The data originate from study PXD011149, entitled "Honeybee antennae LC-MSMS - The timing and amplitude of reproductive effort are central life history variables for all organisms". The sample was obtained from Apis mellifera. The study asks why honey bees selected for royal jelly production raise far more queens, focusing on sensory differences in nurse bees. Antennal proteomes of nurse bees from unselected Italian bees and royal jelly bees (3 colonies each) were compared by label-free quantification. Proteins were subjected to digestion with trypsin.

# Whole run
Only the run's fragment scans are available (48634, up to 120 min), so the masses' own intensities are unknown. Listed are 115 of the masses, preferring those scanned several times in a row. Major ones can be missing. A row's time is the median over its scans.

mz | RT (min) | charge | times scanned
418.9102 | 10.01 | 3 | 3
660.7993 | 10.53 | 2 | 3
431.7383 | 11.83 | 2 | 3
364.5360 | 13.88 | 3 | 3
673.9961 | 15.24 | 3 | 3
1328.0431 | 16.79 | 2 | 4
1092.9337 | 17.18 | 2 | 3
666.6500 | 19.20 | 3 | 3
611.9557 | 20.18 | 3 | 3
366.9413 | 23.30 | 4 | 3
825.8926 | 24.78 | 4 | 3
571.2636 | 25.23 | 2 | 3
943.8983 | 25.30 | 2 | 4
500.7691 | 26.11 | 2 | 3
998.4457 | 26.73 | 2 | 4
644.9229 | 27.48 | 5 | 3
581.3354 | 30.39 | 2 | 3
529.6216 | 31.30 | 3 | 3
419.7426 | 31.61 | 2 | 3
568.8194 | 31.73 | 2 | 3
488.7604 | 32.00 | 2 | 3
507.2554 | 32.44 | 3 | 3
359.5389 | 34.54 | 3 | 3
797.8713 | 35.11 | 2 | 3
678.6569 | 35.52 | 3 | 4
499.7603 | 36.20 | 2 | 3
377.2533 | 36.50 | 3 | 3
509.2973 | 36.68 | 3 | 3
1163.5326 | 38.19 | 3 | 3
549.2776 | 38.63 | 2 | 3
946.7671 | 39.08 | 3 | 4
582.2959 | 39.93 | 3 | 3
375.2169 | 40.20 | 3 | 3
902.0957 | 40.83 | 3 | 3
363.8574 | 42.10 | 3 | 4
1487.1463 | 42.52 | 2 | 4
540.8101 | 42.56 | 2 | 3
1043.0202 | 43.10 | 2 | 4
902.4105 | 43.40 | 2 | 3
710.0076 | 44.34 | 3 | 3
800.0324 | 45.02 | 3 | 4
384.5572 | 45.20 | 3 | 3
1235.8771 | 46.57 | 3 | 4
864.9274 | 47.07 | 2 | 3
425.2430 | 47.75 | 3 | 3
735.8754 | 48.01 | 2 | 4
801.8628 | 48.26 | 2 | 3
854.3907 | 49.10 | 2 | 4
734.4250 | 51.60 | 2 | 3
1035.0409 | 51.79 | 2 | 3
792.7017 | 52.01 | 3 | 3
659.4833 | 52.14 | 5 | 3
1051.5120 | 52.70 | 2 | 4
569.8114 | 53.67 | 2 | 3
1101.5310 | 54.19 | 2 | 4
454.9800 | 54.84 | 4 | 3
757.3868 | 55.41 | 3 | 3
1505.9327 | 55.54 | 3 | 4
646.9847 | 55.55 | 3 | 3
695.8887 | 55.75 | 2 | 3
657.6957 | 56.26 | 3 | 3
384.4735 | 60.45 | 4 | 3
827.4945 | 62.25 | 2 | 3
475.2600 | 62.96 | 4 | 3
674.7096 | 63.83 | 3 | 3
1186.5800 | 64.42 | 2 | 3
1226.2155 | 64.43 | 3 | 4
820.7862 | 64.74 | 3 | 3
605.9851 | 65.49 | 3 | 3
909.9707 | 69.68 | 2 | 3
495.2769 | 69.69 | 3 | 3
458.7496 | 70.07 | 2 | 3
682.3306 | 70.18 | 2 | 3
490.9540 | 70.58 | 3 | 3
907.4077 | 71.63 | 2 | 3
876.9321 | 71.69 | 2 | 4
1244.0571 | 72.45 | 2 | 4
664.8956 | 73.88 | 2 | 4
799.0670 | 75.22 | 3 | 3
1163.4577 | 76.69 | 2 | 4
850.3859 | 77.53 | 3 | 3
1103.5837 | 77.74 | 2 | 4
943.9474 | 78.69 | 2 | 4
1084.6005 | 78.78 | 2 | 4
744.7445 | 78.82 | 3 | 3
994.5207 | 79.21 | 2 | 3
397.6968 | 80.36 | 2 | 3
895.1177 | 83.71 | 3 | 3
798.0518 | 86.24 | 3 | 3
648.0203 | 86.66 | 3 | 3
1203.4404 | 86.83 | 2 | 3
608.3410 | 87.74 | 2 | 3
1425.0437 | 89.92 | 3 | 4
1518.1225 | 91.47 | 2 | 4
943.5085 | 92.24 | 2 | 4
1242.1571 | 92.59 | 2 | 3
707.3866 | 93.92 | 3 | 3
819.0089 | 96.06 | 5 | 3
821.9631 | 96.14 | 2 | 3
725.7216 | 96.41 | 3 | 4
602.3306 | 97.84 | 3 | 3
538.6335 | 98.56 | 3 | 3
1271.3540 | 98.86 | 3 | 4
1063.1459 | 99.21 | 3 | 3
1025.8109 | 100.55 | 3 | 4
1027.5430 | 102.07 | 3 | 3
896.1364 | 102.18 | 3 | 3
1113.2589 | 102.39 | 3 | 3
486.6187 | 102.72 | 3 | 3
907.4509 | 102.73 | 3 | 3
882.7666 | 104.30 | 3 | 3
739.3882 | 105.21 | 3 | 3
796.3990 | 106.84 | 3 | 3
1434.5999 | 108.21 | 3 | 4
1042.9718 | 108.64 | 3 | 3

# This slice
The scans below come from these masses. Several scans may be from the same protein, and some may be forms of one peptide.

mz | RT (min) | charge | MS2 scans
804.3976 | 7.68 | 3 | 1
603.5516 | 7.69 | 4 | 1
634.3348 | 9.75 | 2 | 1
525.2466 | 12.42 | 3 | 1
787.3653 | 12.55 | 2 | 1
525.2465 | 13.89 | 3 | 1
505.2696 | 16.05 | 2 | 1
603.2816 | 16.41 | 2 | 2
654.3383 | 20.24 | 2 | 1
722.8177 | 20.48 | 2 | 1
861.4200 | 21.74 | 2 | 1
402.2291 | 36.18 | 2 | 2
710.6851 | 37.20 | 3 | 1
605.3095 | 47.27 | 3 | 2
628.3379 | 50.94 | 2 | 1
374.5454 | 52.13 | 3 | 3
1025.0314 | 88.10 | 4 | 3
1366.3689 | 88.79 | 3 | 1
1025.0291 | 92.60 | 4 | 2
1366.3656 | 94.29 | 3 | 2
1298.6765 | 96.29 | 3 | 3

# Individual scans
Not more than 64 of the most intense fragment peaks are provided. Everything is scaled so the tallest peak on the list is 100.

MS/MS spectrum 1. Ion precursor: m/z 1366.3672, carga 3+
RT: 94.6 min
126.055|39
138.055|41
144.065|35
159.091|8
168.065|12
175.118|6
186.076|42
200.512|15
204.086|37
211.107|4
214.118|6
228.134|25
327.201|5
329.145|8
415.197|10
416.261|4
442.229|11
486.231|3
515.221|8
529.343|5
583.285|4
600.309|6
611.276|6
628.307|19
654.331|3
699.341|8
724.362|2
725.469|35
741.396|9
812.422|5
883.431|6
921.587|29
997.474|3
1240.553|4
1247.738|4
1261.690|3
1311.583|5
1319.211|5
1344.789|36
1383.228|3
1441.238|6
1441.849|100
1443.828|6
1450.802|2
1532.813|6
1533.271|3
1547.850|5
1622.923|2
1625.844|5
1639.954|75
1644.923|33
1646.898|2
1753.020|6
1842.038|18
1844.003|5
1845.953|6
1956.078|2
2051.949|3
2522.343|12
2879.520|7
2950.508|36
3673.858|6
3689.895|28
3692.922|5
Peak identities: 138.055 HexNAc fragment oxonium | 144.065 HexNAc fragment oxonium | 159.091 Imm-W | 168.065 HexNAc-2H2O oxonium | 175.118 y1 | 186.076 HexNAc-H2O oxonium | 204.086 HexNAc oxonium | 211.107 b2-NH3 | 214.118 internal NV | 228.134 b2 | 327.201 b3 | 329.145 internal NVD | 415.197 internal DWL | 416.261 y3 | 442.229 b4 | 486.231 internal DWLA | 515.221 internal NVDW | 529.343 y4 | 600.309 a5 | 611.276 b5-NH3 | 628.307 b5 | 724.362 b6-NH3 | 725.469 y6 | 741.396 b6 | 812.422 b7 | 921.587 y8 | 1247.738 y11 | 1261.690 y24^2 | 1344.789 y12 | 1383.228 y26^2 | 1441.849 y13 | 1622.923 y15-NH3 | 1639.954 y15 | 1753.020 y16 | 1845.953 Y0^2 | 2522.343 y24 | 2879.520 y27 | 2950.508 y28
Assignment: INVDWLANENGATFQGAHLPTPPPTQPVPVLIQR + O-linked sugar of composition HexNAc2 (+406.159 Da) (site open), 0.90
From: Endocuticle structural glycoprotein SgAbd-8-like (LOC724735, A0A7M7GPG5)

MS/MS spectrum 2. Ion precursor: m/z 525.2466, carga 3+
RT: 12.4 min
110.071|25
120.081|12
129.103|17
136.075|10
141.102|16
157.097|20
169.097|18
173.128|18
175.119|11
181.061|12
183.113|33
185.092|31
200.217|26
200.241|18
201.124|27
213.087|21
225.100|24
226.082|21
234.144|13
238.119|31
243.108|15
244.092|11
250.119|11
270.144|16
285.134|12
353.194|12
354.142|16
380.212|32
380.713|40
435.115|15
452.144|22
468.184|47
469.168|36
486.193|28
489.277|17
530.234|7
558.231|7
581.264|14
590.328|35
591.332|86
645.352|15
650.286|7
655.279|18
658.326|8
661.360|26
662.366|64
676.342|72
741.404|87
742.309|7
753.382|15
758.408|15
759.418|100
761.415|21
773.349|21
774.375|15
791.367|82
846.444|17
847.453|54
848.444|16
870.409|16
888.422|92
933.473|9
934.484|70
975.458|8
Peak identities: 110.071 Imm-H | 120.081 Imm-F | 129.103 y1-H2O | 225.100 b2-H2O | 226.082 b2-NH3 | 234.144 y2 | 243.108 b2 | 353.194 y3-H2O | 354.142 b3-NH3 | 468.184 b4-H2O | 469.168 b4-NH3 | 486.193 b4 | 581.264 b5-H2O | 655.279 internal PDGTFH | 658.326 y6-H2O | 676.342 y6 | 773.349 y7-H2O | 791.367 y7 | 870.409 y8-H2O | 888.422 y8 | 975.458 y9
Assignment: QNQDISPDGTFHSK, 0.99
From: Endocuticle structural glycoprotein SgAbd-8-like (LOC724735, A0A7M7GPG5)

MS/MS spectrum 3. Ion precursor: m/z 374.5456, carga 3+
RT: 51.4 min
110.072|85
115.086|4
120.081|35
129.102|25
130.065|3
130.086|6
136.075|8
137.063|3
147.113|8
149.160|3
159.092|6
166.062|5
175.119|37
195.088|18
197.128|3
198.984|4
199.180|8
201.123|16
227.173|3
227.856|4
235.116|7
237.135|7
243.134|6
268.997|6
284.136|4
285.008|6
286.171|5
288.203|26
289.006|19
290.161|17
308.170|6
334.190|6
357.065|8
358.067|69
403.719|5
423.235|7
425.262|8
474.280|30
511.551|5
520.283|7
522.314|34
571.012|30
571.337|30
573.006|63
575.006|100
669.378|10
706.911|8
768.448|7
Peak identities: 110.072 Imm-H | 159.092 Imm-W | 175.119 y1 | 195.088 b2 | 286.171 y4^2 | 288.203 y2 | 290.161 b3-H2O | 308.170 b3 | 474.280 y3 | 571.337 y4
Assignment: HGLKDPWLR, 0.99
From: NADH dehydrogenase [ubiquinone] 1 beta subcomplex subunit 3 (725797, A0A7M7LK88)
Likely co-fragmented peptide: LLEVFPHIR (3+, m/z 375.23): 425.262 y3 | 522.314 y4 | 669.378 y5 | 768.448 y6

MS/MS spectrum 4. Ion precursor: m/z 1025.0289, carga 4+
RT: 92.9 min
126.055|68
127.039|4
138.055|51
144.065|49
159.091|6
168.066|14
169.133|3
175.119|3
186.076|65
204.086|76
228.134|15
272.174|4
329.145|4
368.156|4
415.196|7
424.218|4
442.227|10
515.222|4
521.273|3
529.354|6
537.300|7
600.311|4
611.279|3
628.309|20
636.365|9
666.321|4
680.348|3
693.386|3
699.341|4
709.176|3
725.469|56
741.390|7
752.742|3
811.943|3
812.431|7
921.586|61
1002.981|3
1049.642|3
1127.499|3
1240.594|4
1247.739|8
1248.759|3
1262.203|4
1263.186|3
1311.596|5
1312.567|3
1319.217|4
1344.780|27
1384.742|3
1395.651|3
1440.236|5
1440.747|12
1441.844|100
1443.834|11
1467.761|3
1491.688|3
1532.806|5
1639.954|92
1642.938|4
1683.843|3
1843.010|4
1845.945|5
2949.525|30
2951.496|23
Peak identities: 138.055 HexNAc fragment oxonium | 144.065 HexNAc fragment oxonium | 159.091 Imm-W | 168.066 HexNAc-2H2O oxonium | 175.119 y1 | 186.076 HexNAc-H2O oxonium | 204.086 HexNAc oxonium | 228.134 b2 | 329.145 internal NVD | 415.196 internal DWL | 424.218 b4-H2O | 442.227 b4 | 515.222 internal NVDW | 521.273 internal PPPTQ | 529.354 y4 | 600.311 a5 | 611.279 b5-NH3 | 628.309 b5 | 725.469 y6 | 741.390 b6 | 812.431 b7 | 921.586 y8 | 1049.642 y9 | 1247.739 y11 | 1344.780 y12 | 1440.236 y27^2 | 1440.747 y27^2 M+1 | 1441.844 y13 | 1639.954 y15 | 1845.945 Y0^2
Assignment: INVDWLANENGATFQGAHLPTPPPTQPVPVLIQR, carrying O-linked sugar of composition HexNAc2 (+406.159 Da) at an undetermined site, 0.90
From: Endocuticle structural glycoprotein SgAbd-8-like (LOC724735, A0A7M7GPG5)

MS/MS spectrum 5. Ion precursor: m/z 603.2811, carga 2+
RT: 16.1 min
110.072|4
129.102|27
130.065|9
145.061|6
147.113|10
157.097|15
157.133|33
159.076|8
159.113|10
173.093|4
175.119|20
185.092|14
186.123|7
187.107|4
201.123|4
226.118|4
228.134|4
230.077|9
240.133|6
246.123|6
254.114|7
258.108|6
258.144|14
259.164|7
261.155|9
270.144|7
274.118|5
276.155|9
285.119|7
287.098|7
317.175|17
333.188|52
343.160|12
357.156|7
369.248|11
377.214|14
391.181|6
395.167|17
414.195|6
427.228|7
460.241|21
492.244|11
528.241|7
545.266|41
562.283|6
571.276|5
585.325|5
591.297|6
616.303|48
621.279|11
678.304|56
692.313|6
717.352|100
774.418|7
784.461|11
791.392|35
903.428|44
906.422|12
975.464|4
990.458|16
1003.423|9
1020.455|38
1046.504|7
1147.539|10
Peak identities: 145.061 b2 | 175.119 y1 | 270.144 internal TAP | 285.119 b4-H2O | 333.188 y3 | 528.241 y5-NH3 | 545.266 y5 | 616.303 y6 | 717.352 y7 | 903.428 y8 | 990.458 y9
Assignment: GSASWTAPDGTR, 0.99
From: Endocuticle structural glycoprotein SgAbd-8-like (LOC724735, A0A7M7GPG5)
Likely co-fragmented peptide: AINDLGEDTTR (2+, m/z 602.79): 377.214 y3 | 414.195 b4 | 621.279 y5 | 678.304 y6 | 791.392 y7 | 1020.455 y9

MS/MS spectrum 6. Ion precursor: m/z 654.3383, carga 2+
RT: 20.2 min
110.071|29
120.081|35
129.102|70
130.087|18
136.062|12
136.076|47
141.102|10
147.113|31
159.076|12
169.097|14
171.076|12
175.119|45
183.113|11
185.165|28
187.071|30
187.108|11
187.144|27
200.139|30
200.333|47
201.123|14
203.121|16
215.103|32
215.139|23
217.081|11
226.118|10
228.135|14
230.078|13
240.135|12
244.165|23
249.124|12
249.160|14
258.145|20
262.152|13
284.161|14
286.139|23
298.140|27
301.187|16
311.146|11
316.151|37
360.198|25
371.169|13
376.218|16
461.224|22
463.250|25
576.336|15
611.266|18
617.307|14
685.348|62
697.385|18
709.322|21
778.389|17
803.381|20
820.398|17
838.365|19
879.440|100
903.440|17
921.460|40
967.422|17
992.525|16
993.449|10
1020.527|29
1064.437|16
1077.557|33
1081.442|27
Peak identities: 129.102 y1-H2O | 130.087 y1-NH3 | 147.113 y1 | 187.108 a2 | 215.103 b2 | 258.145 y2-NH3 | 298.140 b3-H2O | 316.151 b3 | 376.218 y3 | 463.250 y4 | 576.336 y5 | 617.307 b6 | 778.389 y7 | 879.440 y8 | 992.525 y9
Assignment: VDTITSDISTQK, 0.99
From: Nuclear pore complex protein Nup214 (412464, A0A7M7R621)

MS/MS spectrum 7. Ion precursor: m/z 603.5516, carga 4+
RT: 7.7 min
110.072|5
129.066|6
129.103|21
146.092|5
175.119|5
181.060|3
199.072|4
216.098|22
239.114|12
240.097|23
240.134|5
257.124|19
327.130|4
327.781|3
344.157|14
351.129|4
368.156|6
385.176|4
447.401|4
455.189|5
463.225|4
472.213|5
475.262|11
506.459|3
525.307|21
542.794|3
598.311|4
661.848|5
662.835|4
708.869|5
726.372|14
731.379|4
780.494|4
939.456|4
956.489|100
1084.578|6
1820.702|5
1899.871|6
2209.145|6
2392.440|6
Peak identities: 175.119 y1 | 199.072 b2-NH3 | 216.098 b2 | 257.124 internal QQ | 327.130 b3-NH3 | 344.157 b3 | 455.189 b4-NH3 | 472.213 b4 | 475.262 y4 | 542.794 y9^2 | 598.311 y10-NH3^2 | 661.848 y11-H2O^2 | 726.372 y12-NH3^2 | 731.379 y6 | 939.456 y8-NH3 | 956.489 y8 | 1084.578 y9
Assignment: SQQQSQQQQQQKPQQQSNVR, 0.90
From: BAG domain-containing protein Samui isoform X1 (727486, A0A7M7G2Y8)

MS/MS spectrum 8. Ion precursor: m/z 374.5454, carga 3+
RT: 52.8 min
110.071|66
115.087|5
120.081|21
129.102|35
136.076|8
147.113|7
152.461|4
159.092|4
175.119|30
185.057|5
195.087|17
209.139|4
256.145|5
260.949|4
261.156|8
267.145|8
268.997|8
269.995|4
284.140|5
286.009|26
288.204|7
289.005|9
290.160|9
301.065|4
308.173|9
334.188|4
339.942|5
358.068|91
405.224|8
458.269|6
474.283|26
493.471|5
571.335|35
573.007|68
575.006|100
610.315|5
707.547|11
Same precursor as scan 3. Recurring here: scan 3's b2, b3, y1, y2, y3 and y4.
Peak identities: 110.071 Imm-H | 159.092 Imm-W | 175.119 y1 | 195.087 b2 | 267.145 b5-H2O^2 | 288.204 y2 | 290.160 b3-H2O | 308.173 b3 | 474.283 y3 | 571.335 y4
Assignment: HGLKDPWLR, 0.99
From: NADH dehydrogenase [ubiquinone] 1 beta subcomplex subunit 3 (725797, A0A7M7LK88)

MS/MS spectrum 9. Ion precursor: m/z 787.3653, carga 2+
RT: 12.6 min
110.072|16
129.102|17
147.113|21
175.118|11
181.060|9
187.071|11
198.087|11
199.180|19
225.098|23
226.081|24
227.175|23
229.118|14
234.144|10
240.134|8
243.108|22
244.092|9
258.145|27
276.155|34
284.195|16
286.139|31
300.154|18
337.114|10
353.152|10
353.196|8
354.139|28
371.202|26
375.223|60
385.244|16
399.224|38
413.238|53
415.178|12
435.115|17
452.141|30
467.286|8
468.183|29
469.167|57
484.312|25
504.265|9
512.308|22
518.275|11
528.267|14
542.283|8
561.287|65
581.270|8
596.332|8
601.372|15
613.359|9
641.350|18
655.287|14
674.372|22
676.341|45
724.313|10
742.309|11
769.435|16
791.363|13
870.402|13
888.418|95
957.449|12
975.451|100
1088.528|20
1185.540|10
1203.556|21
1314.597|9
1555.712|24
Same neutral mass as scan 2, in a different charge state and at about the same time. Shared peaks include scan 2's b2, y2, y6, y7, y8 and y9.
Peak identities: 110.072 Imm-H | 129.102 y1-H2O | 147.113 y1 | 225.098 b2-H2O | 226.081 b2-NH3 | 229.118 internal DI | 234.144 y2 | 243.108 b2 | 244.092 internal QD | 353.152 b3-H2O | 353.196 y3-H2O | 354.139 b3-NH3 | 371.202 y3 | 468.183 b4-H2O | 469.167 b4-NH3 | 518.275 y4 | 581.270 b5-H2O | 655.287 internal PDGTFH | 676.341 y6 | 791.363 y7 | 870.402 y8-H2O | 888.418 y8 | 957.449 y9-H2O | 975.451 y9 | 1088.528 y10 | 1203.556 y11 | 1314.597 y12-NH3
Assignment: QNQDISPDGTFHSK, 0.99
From: Endocuticle structural glycoprotein SgAbd-8-like (LOC724735, A0A7M7GPG5)

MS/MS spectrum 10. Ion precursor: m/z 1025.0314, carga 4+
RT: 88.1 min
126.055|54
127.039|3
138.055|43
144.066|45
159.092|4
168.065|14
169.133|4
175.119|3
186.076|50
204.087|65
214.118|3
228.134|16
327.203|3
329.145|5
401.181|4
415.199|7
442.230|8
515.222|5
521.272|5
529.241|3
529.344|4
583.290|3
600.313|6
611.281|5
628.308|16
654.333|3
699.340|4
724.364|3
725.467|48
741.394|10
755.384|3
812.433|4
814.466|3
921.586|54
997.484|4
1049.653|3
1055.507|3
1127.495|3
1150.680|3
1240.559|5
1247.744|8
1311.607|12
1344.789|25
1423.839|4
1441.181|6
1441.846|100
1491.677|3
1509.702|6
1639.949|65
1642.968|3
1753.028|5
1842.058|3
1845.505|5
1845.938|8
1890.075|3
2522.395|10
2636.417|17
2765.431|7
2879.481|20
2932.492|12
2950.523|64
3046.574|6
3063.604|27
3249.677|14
Peak identities: 138.055 HexNAc fragment oxonium | 144.066 HexNAc fragment oxonium | 159.092 Imm-W | 168.065 HexNAc-2H2O oxonium | 175.119 y1 | 186.076 HexNAc-H2O oxonium | 204.087 HexNAc oxonium | 214.118 internal NV | 228.134 b2 | 327.203 b3 | 329.145 internal NVD | 401.181 internal VDW | 415.199 internal DWL | 442.230 b4 | 515.222 internal NVDW | 521.272 internal PPPTQ | 529.344 y4 | 600.313 a5 | 611.281 b5-NH3 | 628.308 b5 | 724.364 b6-NH3 | 725.467 y6 | 741.394 b6 | 812.433 b7 | 921.586 y8 | 1049.653 y9 | 1055.507 b9 | 1150.680 y10 | 1247.744 y11 | 1344.789 y12 | 1423.839 y13-H2O | 1441.846 y13 | 1639.949 y15 | 1753.028 y16 | 1845.938 Y0^2 | 1890.075 y17 | 2522.395 y24 | 2636.417 y25 | 2765.431 y26 | 2879.481 y27 | 2932.492 y28-H2O | 2950.523 y28 | 3046.574 y29-NH3 | 3063.604 y29 | 3249.677 y30
Assignment: INVDWLANENGATFQGAHLPTPPPTQPVPVLIQR plus O-linked sugar of composition HexNAc2 (+406.159 Da), site not determined, 0.90
From: Endocuticle structural glycoprotein SgAbd-8-like (LOC724735, A0A7M7GPG5)

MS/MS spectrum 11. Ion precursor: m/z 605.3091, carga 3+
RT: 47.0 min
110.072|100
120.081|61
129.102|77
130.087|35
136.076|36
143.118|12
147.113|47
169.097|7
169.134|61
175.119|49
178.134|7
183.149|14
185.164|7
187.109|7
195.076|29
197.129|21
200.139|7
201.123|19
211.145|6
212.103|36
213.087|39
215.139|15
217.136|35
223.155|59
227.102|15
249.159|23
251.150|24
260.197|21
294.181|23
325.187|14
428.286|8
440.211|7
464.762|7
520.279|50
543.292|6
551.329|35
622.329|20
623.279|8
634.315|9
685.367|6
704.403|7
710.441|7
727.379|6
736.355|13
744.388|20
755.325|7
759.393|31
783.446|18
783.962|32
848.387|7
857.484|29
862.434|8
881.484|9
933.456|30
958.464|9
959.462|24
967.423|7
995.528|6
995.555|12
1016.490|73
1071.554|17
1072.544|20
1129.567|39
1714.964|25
Peak identities: -
Assignment: unassigned

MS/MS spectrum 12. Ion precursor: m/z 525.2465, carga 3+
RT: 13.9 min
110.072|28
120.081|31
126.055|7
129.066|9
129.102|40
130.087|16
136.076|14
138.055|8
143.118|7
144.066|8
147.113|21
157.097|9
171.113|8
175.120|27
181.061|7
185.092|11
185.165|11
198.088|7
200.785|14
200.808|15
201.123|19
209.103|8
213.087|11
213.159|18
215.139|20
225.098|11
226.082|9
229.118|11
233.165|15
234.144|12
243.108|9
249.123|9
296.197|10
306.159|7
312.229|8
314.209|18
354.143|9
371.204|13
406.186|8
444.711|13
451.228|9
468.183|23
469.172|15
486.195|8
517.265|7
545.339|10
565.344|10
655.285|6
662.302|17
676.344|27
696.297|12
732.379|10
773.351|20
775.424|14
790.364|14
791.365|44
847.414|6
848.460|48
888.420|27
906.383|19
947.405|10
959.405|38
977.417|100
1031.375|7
Same precursor as scan 2. Recurring here: that scan's b2, b4, y2, y6, y7 and y8.
Peak identities: 110.072 Imm-H | 120.081 Imm-F | 129.102 y1-H2O | 130.087 y1-NH3 | 147.113 y1 | 225.098 b2-H2O | 226.082 b2-NH3 | 234.144 y2 | 243.108 b2 | 354.143 b3-NH3 | 371.204 y3 | 444.711 y8^2 | 468.183 b4-H2O | 469.172 b4-NH3 | 486.195 b4 | 655.285 internal PDGTFH | 676.344 y6 | 773.351 y7-H2O | 791.365 y7 | 888.420 y8
Assignment: QNQDISPDGTFHSK, 0.99
From: Endocuticle structural glycoprotein SgAbd-8-like (LOC724735, A0A7M7GPG5)

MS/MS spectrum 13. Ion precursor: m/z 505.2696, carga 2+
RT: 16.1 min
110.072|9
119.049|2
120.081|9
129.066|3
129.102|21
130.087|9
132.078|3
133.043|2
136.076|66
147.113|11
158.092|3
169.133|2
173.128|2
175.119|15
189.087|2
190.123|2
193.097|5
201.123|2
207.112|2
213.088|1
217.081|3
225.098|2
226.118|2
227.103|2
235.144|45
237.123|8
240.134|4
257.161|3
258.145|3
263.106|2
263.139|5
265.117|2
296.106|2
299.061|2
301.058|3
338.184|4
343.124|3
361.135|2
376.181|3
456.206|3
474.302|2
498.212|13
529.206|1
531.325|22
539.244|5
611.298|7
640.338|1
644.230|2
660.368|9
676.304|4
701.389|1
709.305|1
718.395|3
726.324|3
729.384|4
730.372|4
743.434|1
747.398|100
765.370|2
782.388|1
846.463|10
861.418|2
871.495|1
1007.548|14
Peak identities: 136.076 Imm-Y | 158.092 y1-NH3 | 173.128 internal SI-CO | 175.119 y1 | 189.087 internal SE-CO | 201.123 internal SI | 217.081 internal SE | 235.144 a2 | 240.134 internal GSI-H2O | 257.161 y2-NH3 | 258.145 internal GSI | 263.139 b2 | 361.135 internal SEGS | 474.302 y4 | 531.325 y5 | 660.368 y6 | 729.384 y7-H2O | 730.372 y7-NH3 | 747.398 y7 | 846.463 y8
Assignment: YVSEGSIVR, 0.99
From: Toxin 3FTx-Lei1 (408547, A0A7M7GN27)

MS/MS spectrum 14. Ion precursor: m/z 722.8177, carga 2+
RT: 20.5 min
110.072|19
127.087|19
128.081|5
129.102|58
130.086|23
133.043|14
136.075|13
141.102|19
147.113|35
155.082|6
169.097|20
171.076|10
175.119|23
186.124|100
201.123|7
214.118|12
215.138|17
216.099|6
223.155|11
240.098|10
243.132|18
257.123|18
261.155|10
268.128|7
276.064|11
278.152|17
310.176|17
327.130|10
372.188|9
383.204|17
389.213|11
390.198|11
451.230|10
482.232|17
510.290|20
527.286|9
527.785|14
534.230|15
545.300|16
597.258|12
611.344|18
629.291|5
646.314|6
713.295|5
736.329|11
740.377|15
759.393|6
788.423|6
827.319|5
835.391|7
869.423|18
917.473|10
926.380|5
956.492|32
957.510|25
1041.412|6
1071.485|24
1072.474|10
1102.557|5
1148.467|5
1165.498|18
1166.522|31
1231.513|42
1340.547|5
Peak identities: 129.102 y1-H2O | 130.086 y1-NH3 | 133.043 Imm-C(cam) | 136.075 Imm-Y | 147.113 y1 | 186.124 a2 | 214.118 b2 | 310.176 y2 | 510.290 y4 | 611.344 y5 | 740.377 y6 | 869.423 y7 | 1071.485 y9 | 1231.513 y10
Assignment: NVC(cam)DSEETSLYK, 0.99
From: Uncharacterized protein LOC100577279 isoform X1 (100577279, A0A7M7GUY3)

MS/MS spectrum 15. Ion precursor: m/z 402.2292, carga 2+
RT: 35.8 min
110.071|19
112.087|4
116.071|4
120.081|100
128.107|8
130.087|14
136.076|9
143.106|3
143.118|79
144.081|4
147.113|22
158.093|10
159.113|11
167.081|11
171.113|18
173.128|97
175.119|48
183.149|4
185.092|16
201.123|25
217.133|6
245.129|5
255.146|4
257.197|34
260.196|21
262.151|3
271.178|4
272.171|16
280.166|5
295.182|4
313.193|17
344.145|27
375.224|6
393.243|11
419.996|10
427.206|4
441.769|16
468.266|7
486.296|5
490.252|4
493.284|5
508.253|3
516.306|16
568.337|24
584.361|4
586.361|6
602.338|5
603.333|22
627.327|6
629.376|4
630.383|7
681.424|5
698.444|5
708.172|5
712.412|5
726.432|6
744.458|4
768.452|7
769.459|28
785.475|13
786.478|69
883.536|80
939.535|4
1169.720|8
Peak identities: 130.087 y1-NH3 | 147.113 y1 | 173.128 a2 | 201.123 b2 | 260.196 y2 | 344.145 internal IDD | 375.224 y3 | 490.252 y4 | 603.333 y5
Assignment: ISIDDIK, 0.45; ISLDDLK, 0.45
From: tRNA (guanosine(18)-2'-O)-methyltransferase TARBP1 (LOC727398, A0A7M7L9A8)

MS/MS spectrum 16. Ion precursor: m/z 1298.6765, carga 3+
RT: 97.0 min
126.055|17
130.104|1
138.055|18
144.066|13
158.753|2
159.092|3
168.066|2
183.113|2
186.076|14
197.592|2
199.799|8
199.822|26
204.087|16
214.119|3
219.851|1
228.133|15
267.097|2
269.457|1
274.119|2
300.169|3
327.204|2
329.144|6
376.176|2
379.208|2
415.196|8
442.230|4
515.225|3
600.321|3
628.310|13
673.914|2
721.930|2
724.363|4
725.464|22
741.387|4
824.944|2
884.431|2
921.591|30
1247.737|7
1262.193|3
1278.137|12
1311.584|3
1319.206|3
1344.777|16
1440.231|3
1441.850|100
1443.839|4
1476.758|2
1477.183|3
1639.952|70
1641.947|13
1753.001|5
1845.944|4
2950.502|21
Peak identities: -
Assignment: not identified

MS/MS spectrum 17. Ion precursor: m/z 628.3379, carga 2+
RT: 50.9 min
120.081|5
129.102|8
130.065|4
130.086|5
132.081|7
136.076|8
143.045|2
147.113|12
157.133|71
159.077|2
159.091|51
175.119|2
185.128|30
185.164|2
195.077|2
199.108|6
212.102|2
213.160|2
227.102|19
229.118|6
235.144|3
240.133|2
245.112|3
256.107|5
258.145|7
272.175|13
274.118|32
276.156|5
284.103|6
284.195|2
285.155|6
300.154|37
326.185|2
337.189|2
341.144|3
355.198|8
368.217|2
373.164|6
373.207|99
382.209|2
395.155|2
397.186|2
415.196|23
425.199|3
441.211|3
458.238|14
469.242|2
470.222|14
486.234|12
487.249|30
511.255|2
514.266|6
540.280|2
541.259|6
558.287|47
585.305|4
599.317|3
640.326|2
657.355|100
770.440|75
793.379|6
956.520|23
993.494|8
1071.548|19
Peak identities: 129.102 y1-H2O | 130.086 y1-NH3 | 147.113 y1 | 157.133 a2 | 159.091 Imm-W | 185.128 b2 | 185.164 internal IV-CO | 199.108 internal PE-CO | 212.102 internal NP | 213.160 internal IV | 227.102 internal PE | 229.118 internal LD | 258.145 y2-H2O | 276.156 y2 | 284.195 internal IVA | 285.155 internal VAN | 300.154 b3 | 341.144 internal NPE | 355.198 y3-H2O | 373.207 y3 | 382.209 internal VANP | 415.196 internal LDW | 458.238 a4 | 469.242 y4-H2O | 470.222 y4-NH3 | 486.234 b4 | 487.249 y4 | 514.266 internal DWIV | 540.280 y5-H2O | 541.259 y5-NH3 | 558.287 y5 | 599.317 b5 | 640.326 y6-NH3 | 657.355 y6 | 770.440 y7 | 956.520 y8 | 1071.548 y9
Assignment: ALDWIVANPEK, 0.99
From: Endocuticle structural glycoprotein SgAbd-8-like (LOC724735, A0A7M7GPG5)

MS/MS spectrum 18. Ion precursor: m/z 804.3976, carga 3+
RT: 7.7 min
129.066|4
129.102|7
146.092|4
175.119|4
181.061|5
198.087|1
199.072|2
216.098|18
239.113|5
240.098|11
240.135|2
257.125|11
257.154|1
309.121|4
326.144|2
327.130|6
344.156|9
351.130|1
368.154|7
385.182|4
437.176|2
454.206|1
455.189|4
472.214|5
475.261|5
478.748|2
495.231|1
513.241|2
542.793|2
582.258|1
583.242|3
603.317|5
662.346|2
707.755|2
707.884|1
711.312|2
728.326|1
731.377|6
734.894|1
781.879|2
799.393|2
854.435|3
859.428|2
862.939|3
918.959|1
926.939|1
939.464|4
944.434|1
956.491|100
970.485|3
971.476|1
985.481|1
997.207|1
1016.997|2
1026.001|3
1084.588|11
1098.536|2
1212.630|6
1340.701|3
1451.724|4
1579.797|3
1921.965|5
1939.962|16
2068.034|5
The same neutral mass as scan 7, at another charge and at about the same time. Recurring here: that scan's b3, b4, y1, y4, y6, y8, y9 and y9^2.
Peak identities: 175.119 y1 | 198.087 b2-H2O | 199.072 b2-NH3 | 216.098 b2 | 257.125 internal QQ | 326.144 b3-H2O | 327.130 b3-NH3 | 344.156 b3 | 385.182 internal QQQ | 454.206 b4-H2O | 455.189 b4-NH3 | 472.214 b4 | 475.261 y4 | 478.748 y8^2 | 513.241 internal QQQQ | 542.793 y9^2 | 603.317 y5 | 662.346 y11-NH3^2 | 731.377 y6 | 734.894 y12^2 | 854.435 y14-NH3^2 | 859.428 y7 | 862.939 y14^2 | 939.464 y8-NH3 | 956.491 y8 | 970.485 y16^2 | 1026.001 y17-NH3^2 | 1084.588 y9 | 1098.536 y18^2 | 1212.630 y10 | 1340.701 y11 | 1451.724 y12-NH3 | 1579.797 y13-NH3 | 1921.965 y16-H2O | 1939.962 y16 | 2068.034 y17
Assignment: SQQQSQQQQQQKPQQQSNVR, 0.99
From: BAG domain-containing protein Samui isoform X1 (727486, A0A7M7G2Y8)

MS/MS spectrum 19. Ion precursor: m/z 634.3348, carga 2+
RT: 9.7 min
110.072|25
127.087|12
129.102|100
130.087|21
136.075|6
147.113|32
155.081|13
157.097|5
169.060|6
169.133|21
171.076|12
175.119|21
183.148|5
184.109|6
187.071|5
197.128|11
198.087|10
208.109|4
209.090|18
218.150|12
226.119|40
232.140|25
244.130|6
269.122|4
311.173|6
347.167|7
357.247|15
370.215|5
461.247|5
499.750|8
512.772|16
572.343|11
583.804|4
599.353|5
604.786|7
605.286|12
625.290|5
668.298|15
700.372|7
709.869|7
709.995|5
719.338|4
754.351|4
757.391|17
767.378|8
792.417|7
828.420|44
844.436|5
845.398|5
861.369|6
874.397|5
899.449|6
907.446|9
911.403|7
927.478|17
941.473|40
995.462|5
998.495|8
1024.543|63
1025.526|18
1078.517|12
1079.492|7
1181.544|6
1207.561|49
Peak identities: 129.102 y1-H2O | 130.087 y1-NH3 | 147.113 y1 | 226.119 b2-H2O | 244.130 b2 | 311.173 internal PVN | 357.247 y3 | 512.772 y9^2 | 599.353 y5 | 668.298 internal PVNDQN | 828.420 y7 | 927.478 y8 | 1024.543 y9
Assignment: DKPVNDQNPIK, 0.99
From: Protein RFT1 homolog (LOC412489, A0A7M7R629)

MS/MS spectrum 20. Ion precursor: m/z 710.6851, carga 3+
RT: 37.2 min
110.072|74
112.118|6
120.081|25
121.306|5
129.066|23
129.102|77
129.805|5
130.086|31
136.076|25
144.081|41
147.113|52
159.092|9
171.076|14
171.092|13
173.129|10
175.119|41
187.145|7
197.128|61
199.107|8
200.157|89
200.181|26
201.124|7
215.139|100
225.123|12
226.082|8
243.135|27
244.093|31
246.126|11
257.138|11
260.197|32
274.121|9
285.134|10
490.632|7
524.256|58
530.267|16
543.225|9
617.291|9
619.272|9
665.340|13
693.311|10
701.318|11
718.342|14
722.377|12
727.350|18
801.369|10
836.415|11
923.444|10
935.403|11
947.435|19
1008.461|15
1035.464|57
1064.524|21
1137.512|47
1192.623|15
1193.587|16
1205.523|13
Peak identities: 110.072 Imm-H | 129.102 y1-H2O | 130.086 y1-NH3 | 147.113 y1 | 215.139 a2 | 225.123 b2-H2O | 243.135 b2 | 260.197 y2 | 524.256 y9-NH3^2 | 665.340 y11^2 | 722.377 y6 | 801.369 b7 | 836.415 y7 | 947.435 y8-H2O | 1064.524 y9 | 1192.623 y10
Assignment: EIENISDHKVENTTMEIK, 0.90
From: BAG domain-containing protein Samui isoform X1 (727486, A0A7M7G2Y8)

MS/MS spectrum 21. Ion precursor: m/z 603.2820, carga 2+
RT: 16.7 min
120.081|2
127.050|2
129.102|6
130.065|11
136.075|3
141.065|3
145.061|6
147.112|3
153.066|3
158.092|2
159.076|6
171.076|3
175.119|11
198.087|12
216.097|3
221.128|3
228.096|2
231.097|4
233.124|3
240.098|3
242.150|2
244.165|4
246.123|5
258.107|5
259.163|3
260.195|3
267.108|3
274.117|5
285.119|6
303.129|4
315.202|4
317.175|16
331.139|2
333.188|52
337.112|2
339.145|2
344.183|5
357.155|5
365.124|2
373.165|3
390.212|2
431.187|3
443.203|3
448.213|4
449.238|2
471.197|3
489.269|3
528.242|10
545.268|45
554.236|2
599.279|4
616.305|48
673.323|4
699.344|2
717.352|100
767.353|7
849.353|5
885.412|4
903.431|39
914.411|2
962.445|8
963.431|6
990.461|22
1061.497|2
The same precursor as scan 5. Recurring here: that scan's b2, y1, y3, y5, y6, y7, y8 and y9.
Peak identities: 127.050 b2-H2O | 141.065 internal SA-H2O | 145.061 b2 | 158.092 y1-NH3 | 159.076 internal SA | 175.119 y1 | 198.087 b3-H2O | 216.097 b3 | 246.123 internal SW-CO | 274.117 internal SW | 285.119 b4-H2O | 303.129 b4 | 333.188 y3 | 431.187 y4-NH3 | 448.213 y4 | 471.197 b5-H2O | 528.242 y5-NH3 | 545.268 y5 | 599.279 y6-NH3 | 616.305 y6 | 699.344 y7-H2O | 717.352 y7 | 885.412 y8-H2O | 903.431 y8 | 990.461 y9 | 1061.497 y10
Assignment: GSASWTAPDGTR, 0.99
From: Endocuticle structural glycoprotein SgAbd-8-like (LOC724735, A0A7M7GPG5)

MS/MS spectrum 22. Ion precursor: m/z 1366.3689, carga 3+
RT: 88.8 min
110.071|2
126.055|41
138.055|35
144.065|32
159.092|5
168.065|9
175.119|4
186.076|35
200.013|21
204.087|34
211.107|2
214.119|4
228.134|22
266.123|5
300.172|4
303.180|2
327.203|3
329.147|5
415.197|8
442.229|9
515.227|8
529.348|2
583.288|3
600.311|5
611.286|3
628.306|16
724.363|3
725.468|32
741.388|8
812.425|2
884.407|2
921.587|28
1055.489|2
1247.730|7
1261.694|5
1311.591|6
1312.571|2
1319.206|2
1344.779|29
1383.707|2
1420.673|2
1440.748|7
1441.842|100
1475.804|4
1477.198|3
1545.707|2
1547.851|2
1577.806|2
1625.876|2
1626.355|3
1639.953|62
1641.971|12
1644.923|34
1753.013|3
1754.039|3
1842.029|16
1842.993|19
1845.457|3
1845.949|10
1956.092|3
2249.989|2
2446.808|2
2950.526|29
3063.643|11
Peak identities: 110.071 Imm-H | 138.055 HexNAc fragment oxonium | 144.065 HexNAc fragment oxonium | 159.092 Imm-W | 168.065 HexNAc-2H2O oxonium | 175.119 y1 | 186.076 HexNAc-H2O oxonium | 204.087 HexNAc oxonium | 211.107 b2-NH3 | 214.119 internal NV | 228.134 b2 | 266.123 internal GAH | 300.172 internal WL | 303.180 y2 | 327.203 b3 | 329.147 internal NVD | 415.197 internal DWL | 442.229 b4 | 515.227 internal NVDW | 529.348 y4 | 600.311 a5 | 611.286 b5-NH3 | 628.306 b5 | 724.363 b6-NH3 | 725.468 y6 | 741.388 b6 | 812.425 b7 | 921.587 y8 | 1247.730 y11 | 1261.694 y24^2 | 1344.779 y12 | 1441.842 y13 | 1475.804 y28^2 | 1545.707 b14 | 1639.953 y15 | 1753.013 y16 | 1845.949 Y0^2 | 2950.526 y28 | 3063.643 y29
Assignment: INVDWLANENGATFQGAHLPTPPPTQPVPVLIQR + O-linked sugar of composition HexNAc2 (+406.159 Da) (site open), 0.90
From: Endocuticle structural glycoprotein SgAbd-8-like (LOC724735, A0A7M7GPG5)

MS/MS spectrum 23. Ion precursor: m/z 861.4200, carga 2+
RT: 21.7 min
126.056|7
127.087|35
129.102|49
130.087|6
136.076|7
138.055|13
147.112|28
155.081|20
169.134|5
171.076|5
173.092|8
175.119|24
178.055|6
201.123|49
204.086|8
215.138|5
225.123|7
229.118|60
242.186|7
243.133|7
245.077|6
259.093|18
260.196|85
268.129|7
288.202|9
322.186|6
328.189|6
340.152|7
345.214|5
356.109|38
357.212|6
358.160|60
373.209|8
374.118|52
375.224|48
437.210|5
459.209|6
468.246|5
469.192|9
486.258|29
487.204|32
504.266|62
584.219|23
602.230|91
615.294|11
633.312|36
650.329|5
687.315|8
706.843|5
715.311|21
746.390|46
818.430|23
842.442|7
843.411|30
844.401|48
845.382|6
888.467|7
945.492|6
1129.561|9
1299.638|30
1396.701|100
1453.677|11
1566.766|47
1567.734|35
Peak identities: 136.076 Imm-Y | 175.119 y1 | 201.123 a2 | 229.118 b2 | 340.152 b3-H2O | 356.109 internal EED-H2O | 358.160 b3 | 374.118 internal EED | 459.209 a4 | 469.192 b4-H2O | 487.204 b4 | 504.266 y8^2 | 584.219 b5-H2O | 602.230 b5 | 687.315 a6 | 715.311 b6
Assignment: DIEEDIEVLGDYRR, 0.60
From: DNA replication ATP-dependent helicase/nuclease (LOC725518, A0A7M7LIE4), if the peptide is right

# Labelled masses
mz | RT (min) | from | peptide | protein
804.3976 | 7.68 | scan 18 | SQQQSQQQQQQKPQQQSNVR | BAG domain-containing protein Samui isoform X1 (A0A7M7G2Y8)
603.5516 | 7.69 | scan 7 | SQQQSQQQQQQKPQQQSNVR | BAG domain-containing protein Samui isoform X1 (A0A7M7G2Y8)
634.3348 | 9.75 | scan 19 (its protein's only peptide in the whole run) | DKPVNDQNPIK | Protein RFT1 homolog (A0A7M7R629) (rests on one peptide)
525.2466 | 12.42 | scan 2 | QNQDISPDGTFHSK | Endocuticle structural glycoprotein SgAbd-8-like (A0A7M7GPG5)
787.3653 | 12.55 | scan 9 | QNQDISPDGTFHSK | Endocuticle structural glycoprotein SgAbd-8-like (A0A7M7GPG5)
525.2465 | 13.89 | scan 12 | QNQDISPDGTFHSK | Endocuticle structural glycoprotein SgAbd-8-like (A0A7M7GPG5)
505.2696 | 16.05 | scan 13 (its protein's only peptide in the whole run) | YVSEGSIVR | Toxin 3FTx-Lei1 (A0A7M7GN27) (rests on one peptide)
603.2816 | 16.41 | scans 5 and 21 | GSASWTAPDGTR | Endocuticle structural glycoprotein SgAbd-8-like (A0A7M7GPG5)
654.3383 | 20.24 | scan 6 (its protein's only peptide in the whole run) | VDTITSDISTQK | Nuclear pore complex protein Nup214 (A0A7M7R621) (rests on one peptide)
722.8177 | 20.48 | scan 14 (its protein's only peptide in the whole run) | NVC(cam)DSEETSLYK | Uncharacterized protein LOC100577279 isoform X1 (A0A7M7GUY3) (rests on one peptide)
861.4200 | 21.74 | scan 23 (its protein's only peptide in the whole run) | DIEEDIEVLGDYRR (uncertain) | DNA replication ATP-dependent helicase/nuclease (A0A7M7LIE4), if the peptide is right (rests on one peptide)
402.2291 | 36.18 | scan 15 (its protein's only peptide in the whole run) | ISIDDIK (I or L uncertain) | tRNA (guanosine(18)-2'-O)-methyltransferase TARBP1 (A0A7M7L9A8) (rests on one peptide)
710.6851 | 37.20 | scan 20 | EIENISDHKVENTTMEIK | BAG domain-containing protein Samui isoform X1 (A0A7M7G2Y8)
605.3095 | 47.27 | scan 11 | no label | -
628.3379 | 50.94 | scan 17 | ALDWIVANPEK | Endocuticle structural glycoprotein SgAbd-8-like (A0A7M7GPG5)
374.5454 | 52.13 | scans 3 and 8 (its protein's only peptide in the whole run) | HGLKDPWLR | NADH dehydrogenase [ubiquinone] 1 beta subcomplex subunit 3 (A0A7M7LK88) (rests on one peptide)
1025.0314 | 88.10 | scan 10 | INVDWLANENGATFQGAHLPTPPPTQPVPVLIQR and O-linked sugar of composition HexNAc2 (+406.159 Da), position not fixed by the fragments | Endocuticle structural glycoprotein SgAbd-8-like (A0A7M7GPG5)
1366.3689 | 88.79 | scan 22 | INVDWLANENGATFQGAHLPTPPPTQPVPVLIQR with O-linked sugar of composition HexNAc2 (+406.159 Da); the site is not settled | Endocuticle structural glycoprotein SgAbd-8-like (A0A7M7GPG5)
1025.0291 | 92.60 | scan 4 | INVDWLANENGATFQGAHLPTPPPTQPVPVLIQR, carrying O-linked sugar of composition HexNAc2 (+406.159 Da) at an undetermined site | Endocuticle structural glycoprotein SgAbd-8-like (A0A7M7GPG5)
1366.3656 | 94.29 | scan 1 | INVDWLANENGATFQGAHLPTPPPTQPVPVLIQR + O-linked sugar of composition HexNAc2 (+406.159 Da) (site open) | Endocuticle structural glycoprotein SgAbd-8-like (A0A7M7GPG5)
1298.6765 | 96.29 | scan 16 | no label | -

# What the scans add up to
- Scans 1, 2, 4, 5, 9, 10, 12, 17, 21 and 22: 4 peptides of Endocuticle structural glycoprotein SgAbd-8-like (LOC724735, A0A7M7GPG5). These scans cover residues 27-40 and 70-126 of its 129 residues.
- Scans 7, 18 and 20: 2 peptides of BAG domain-containing protein Samui isoform X1 (727486, A0A7M7G2Y8). These scans cover residues 250-269 and 644-661 of its 741 residues.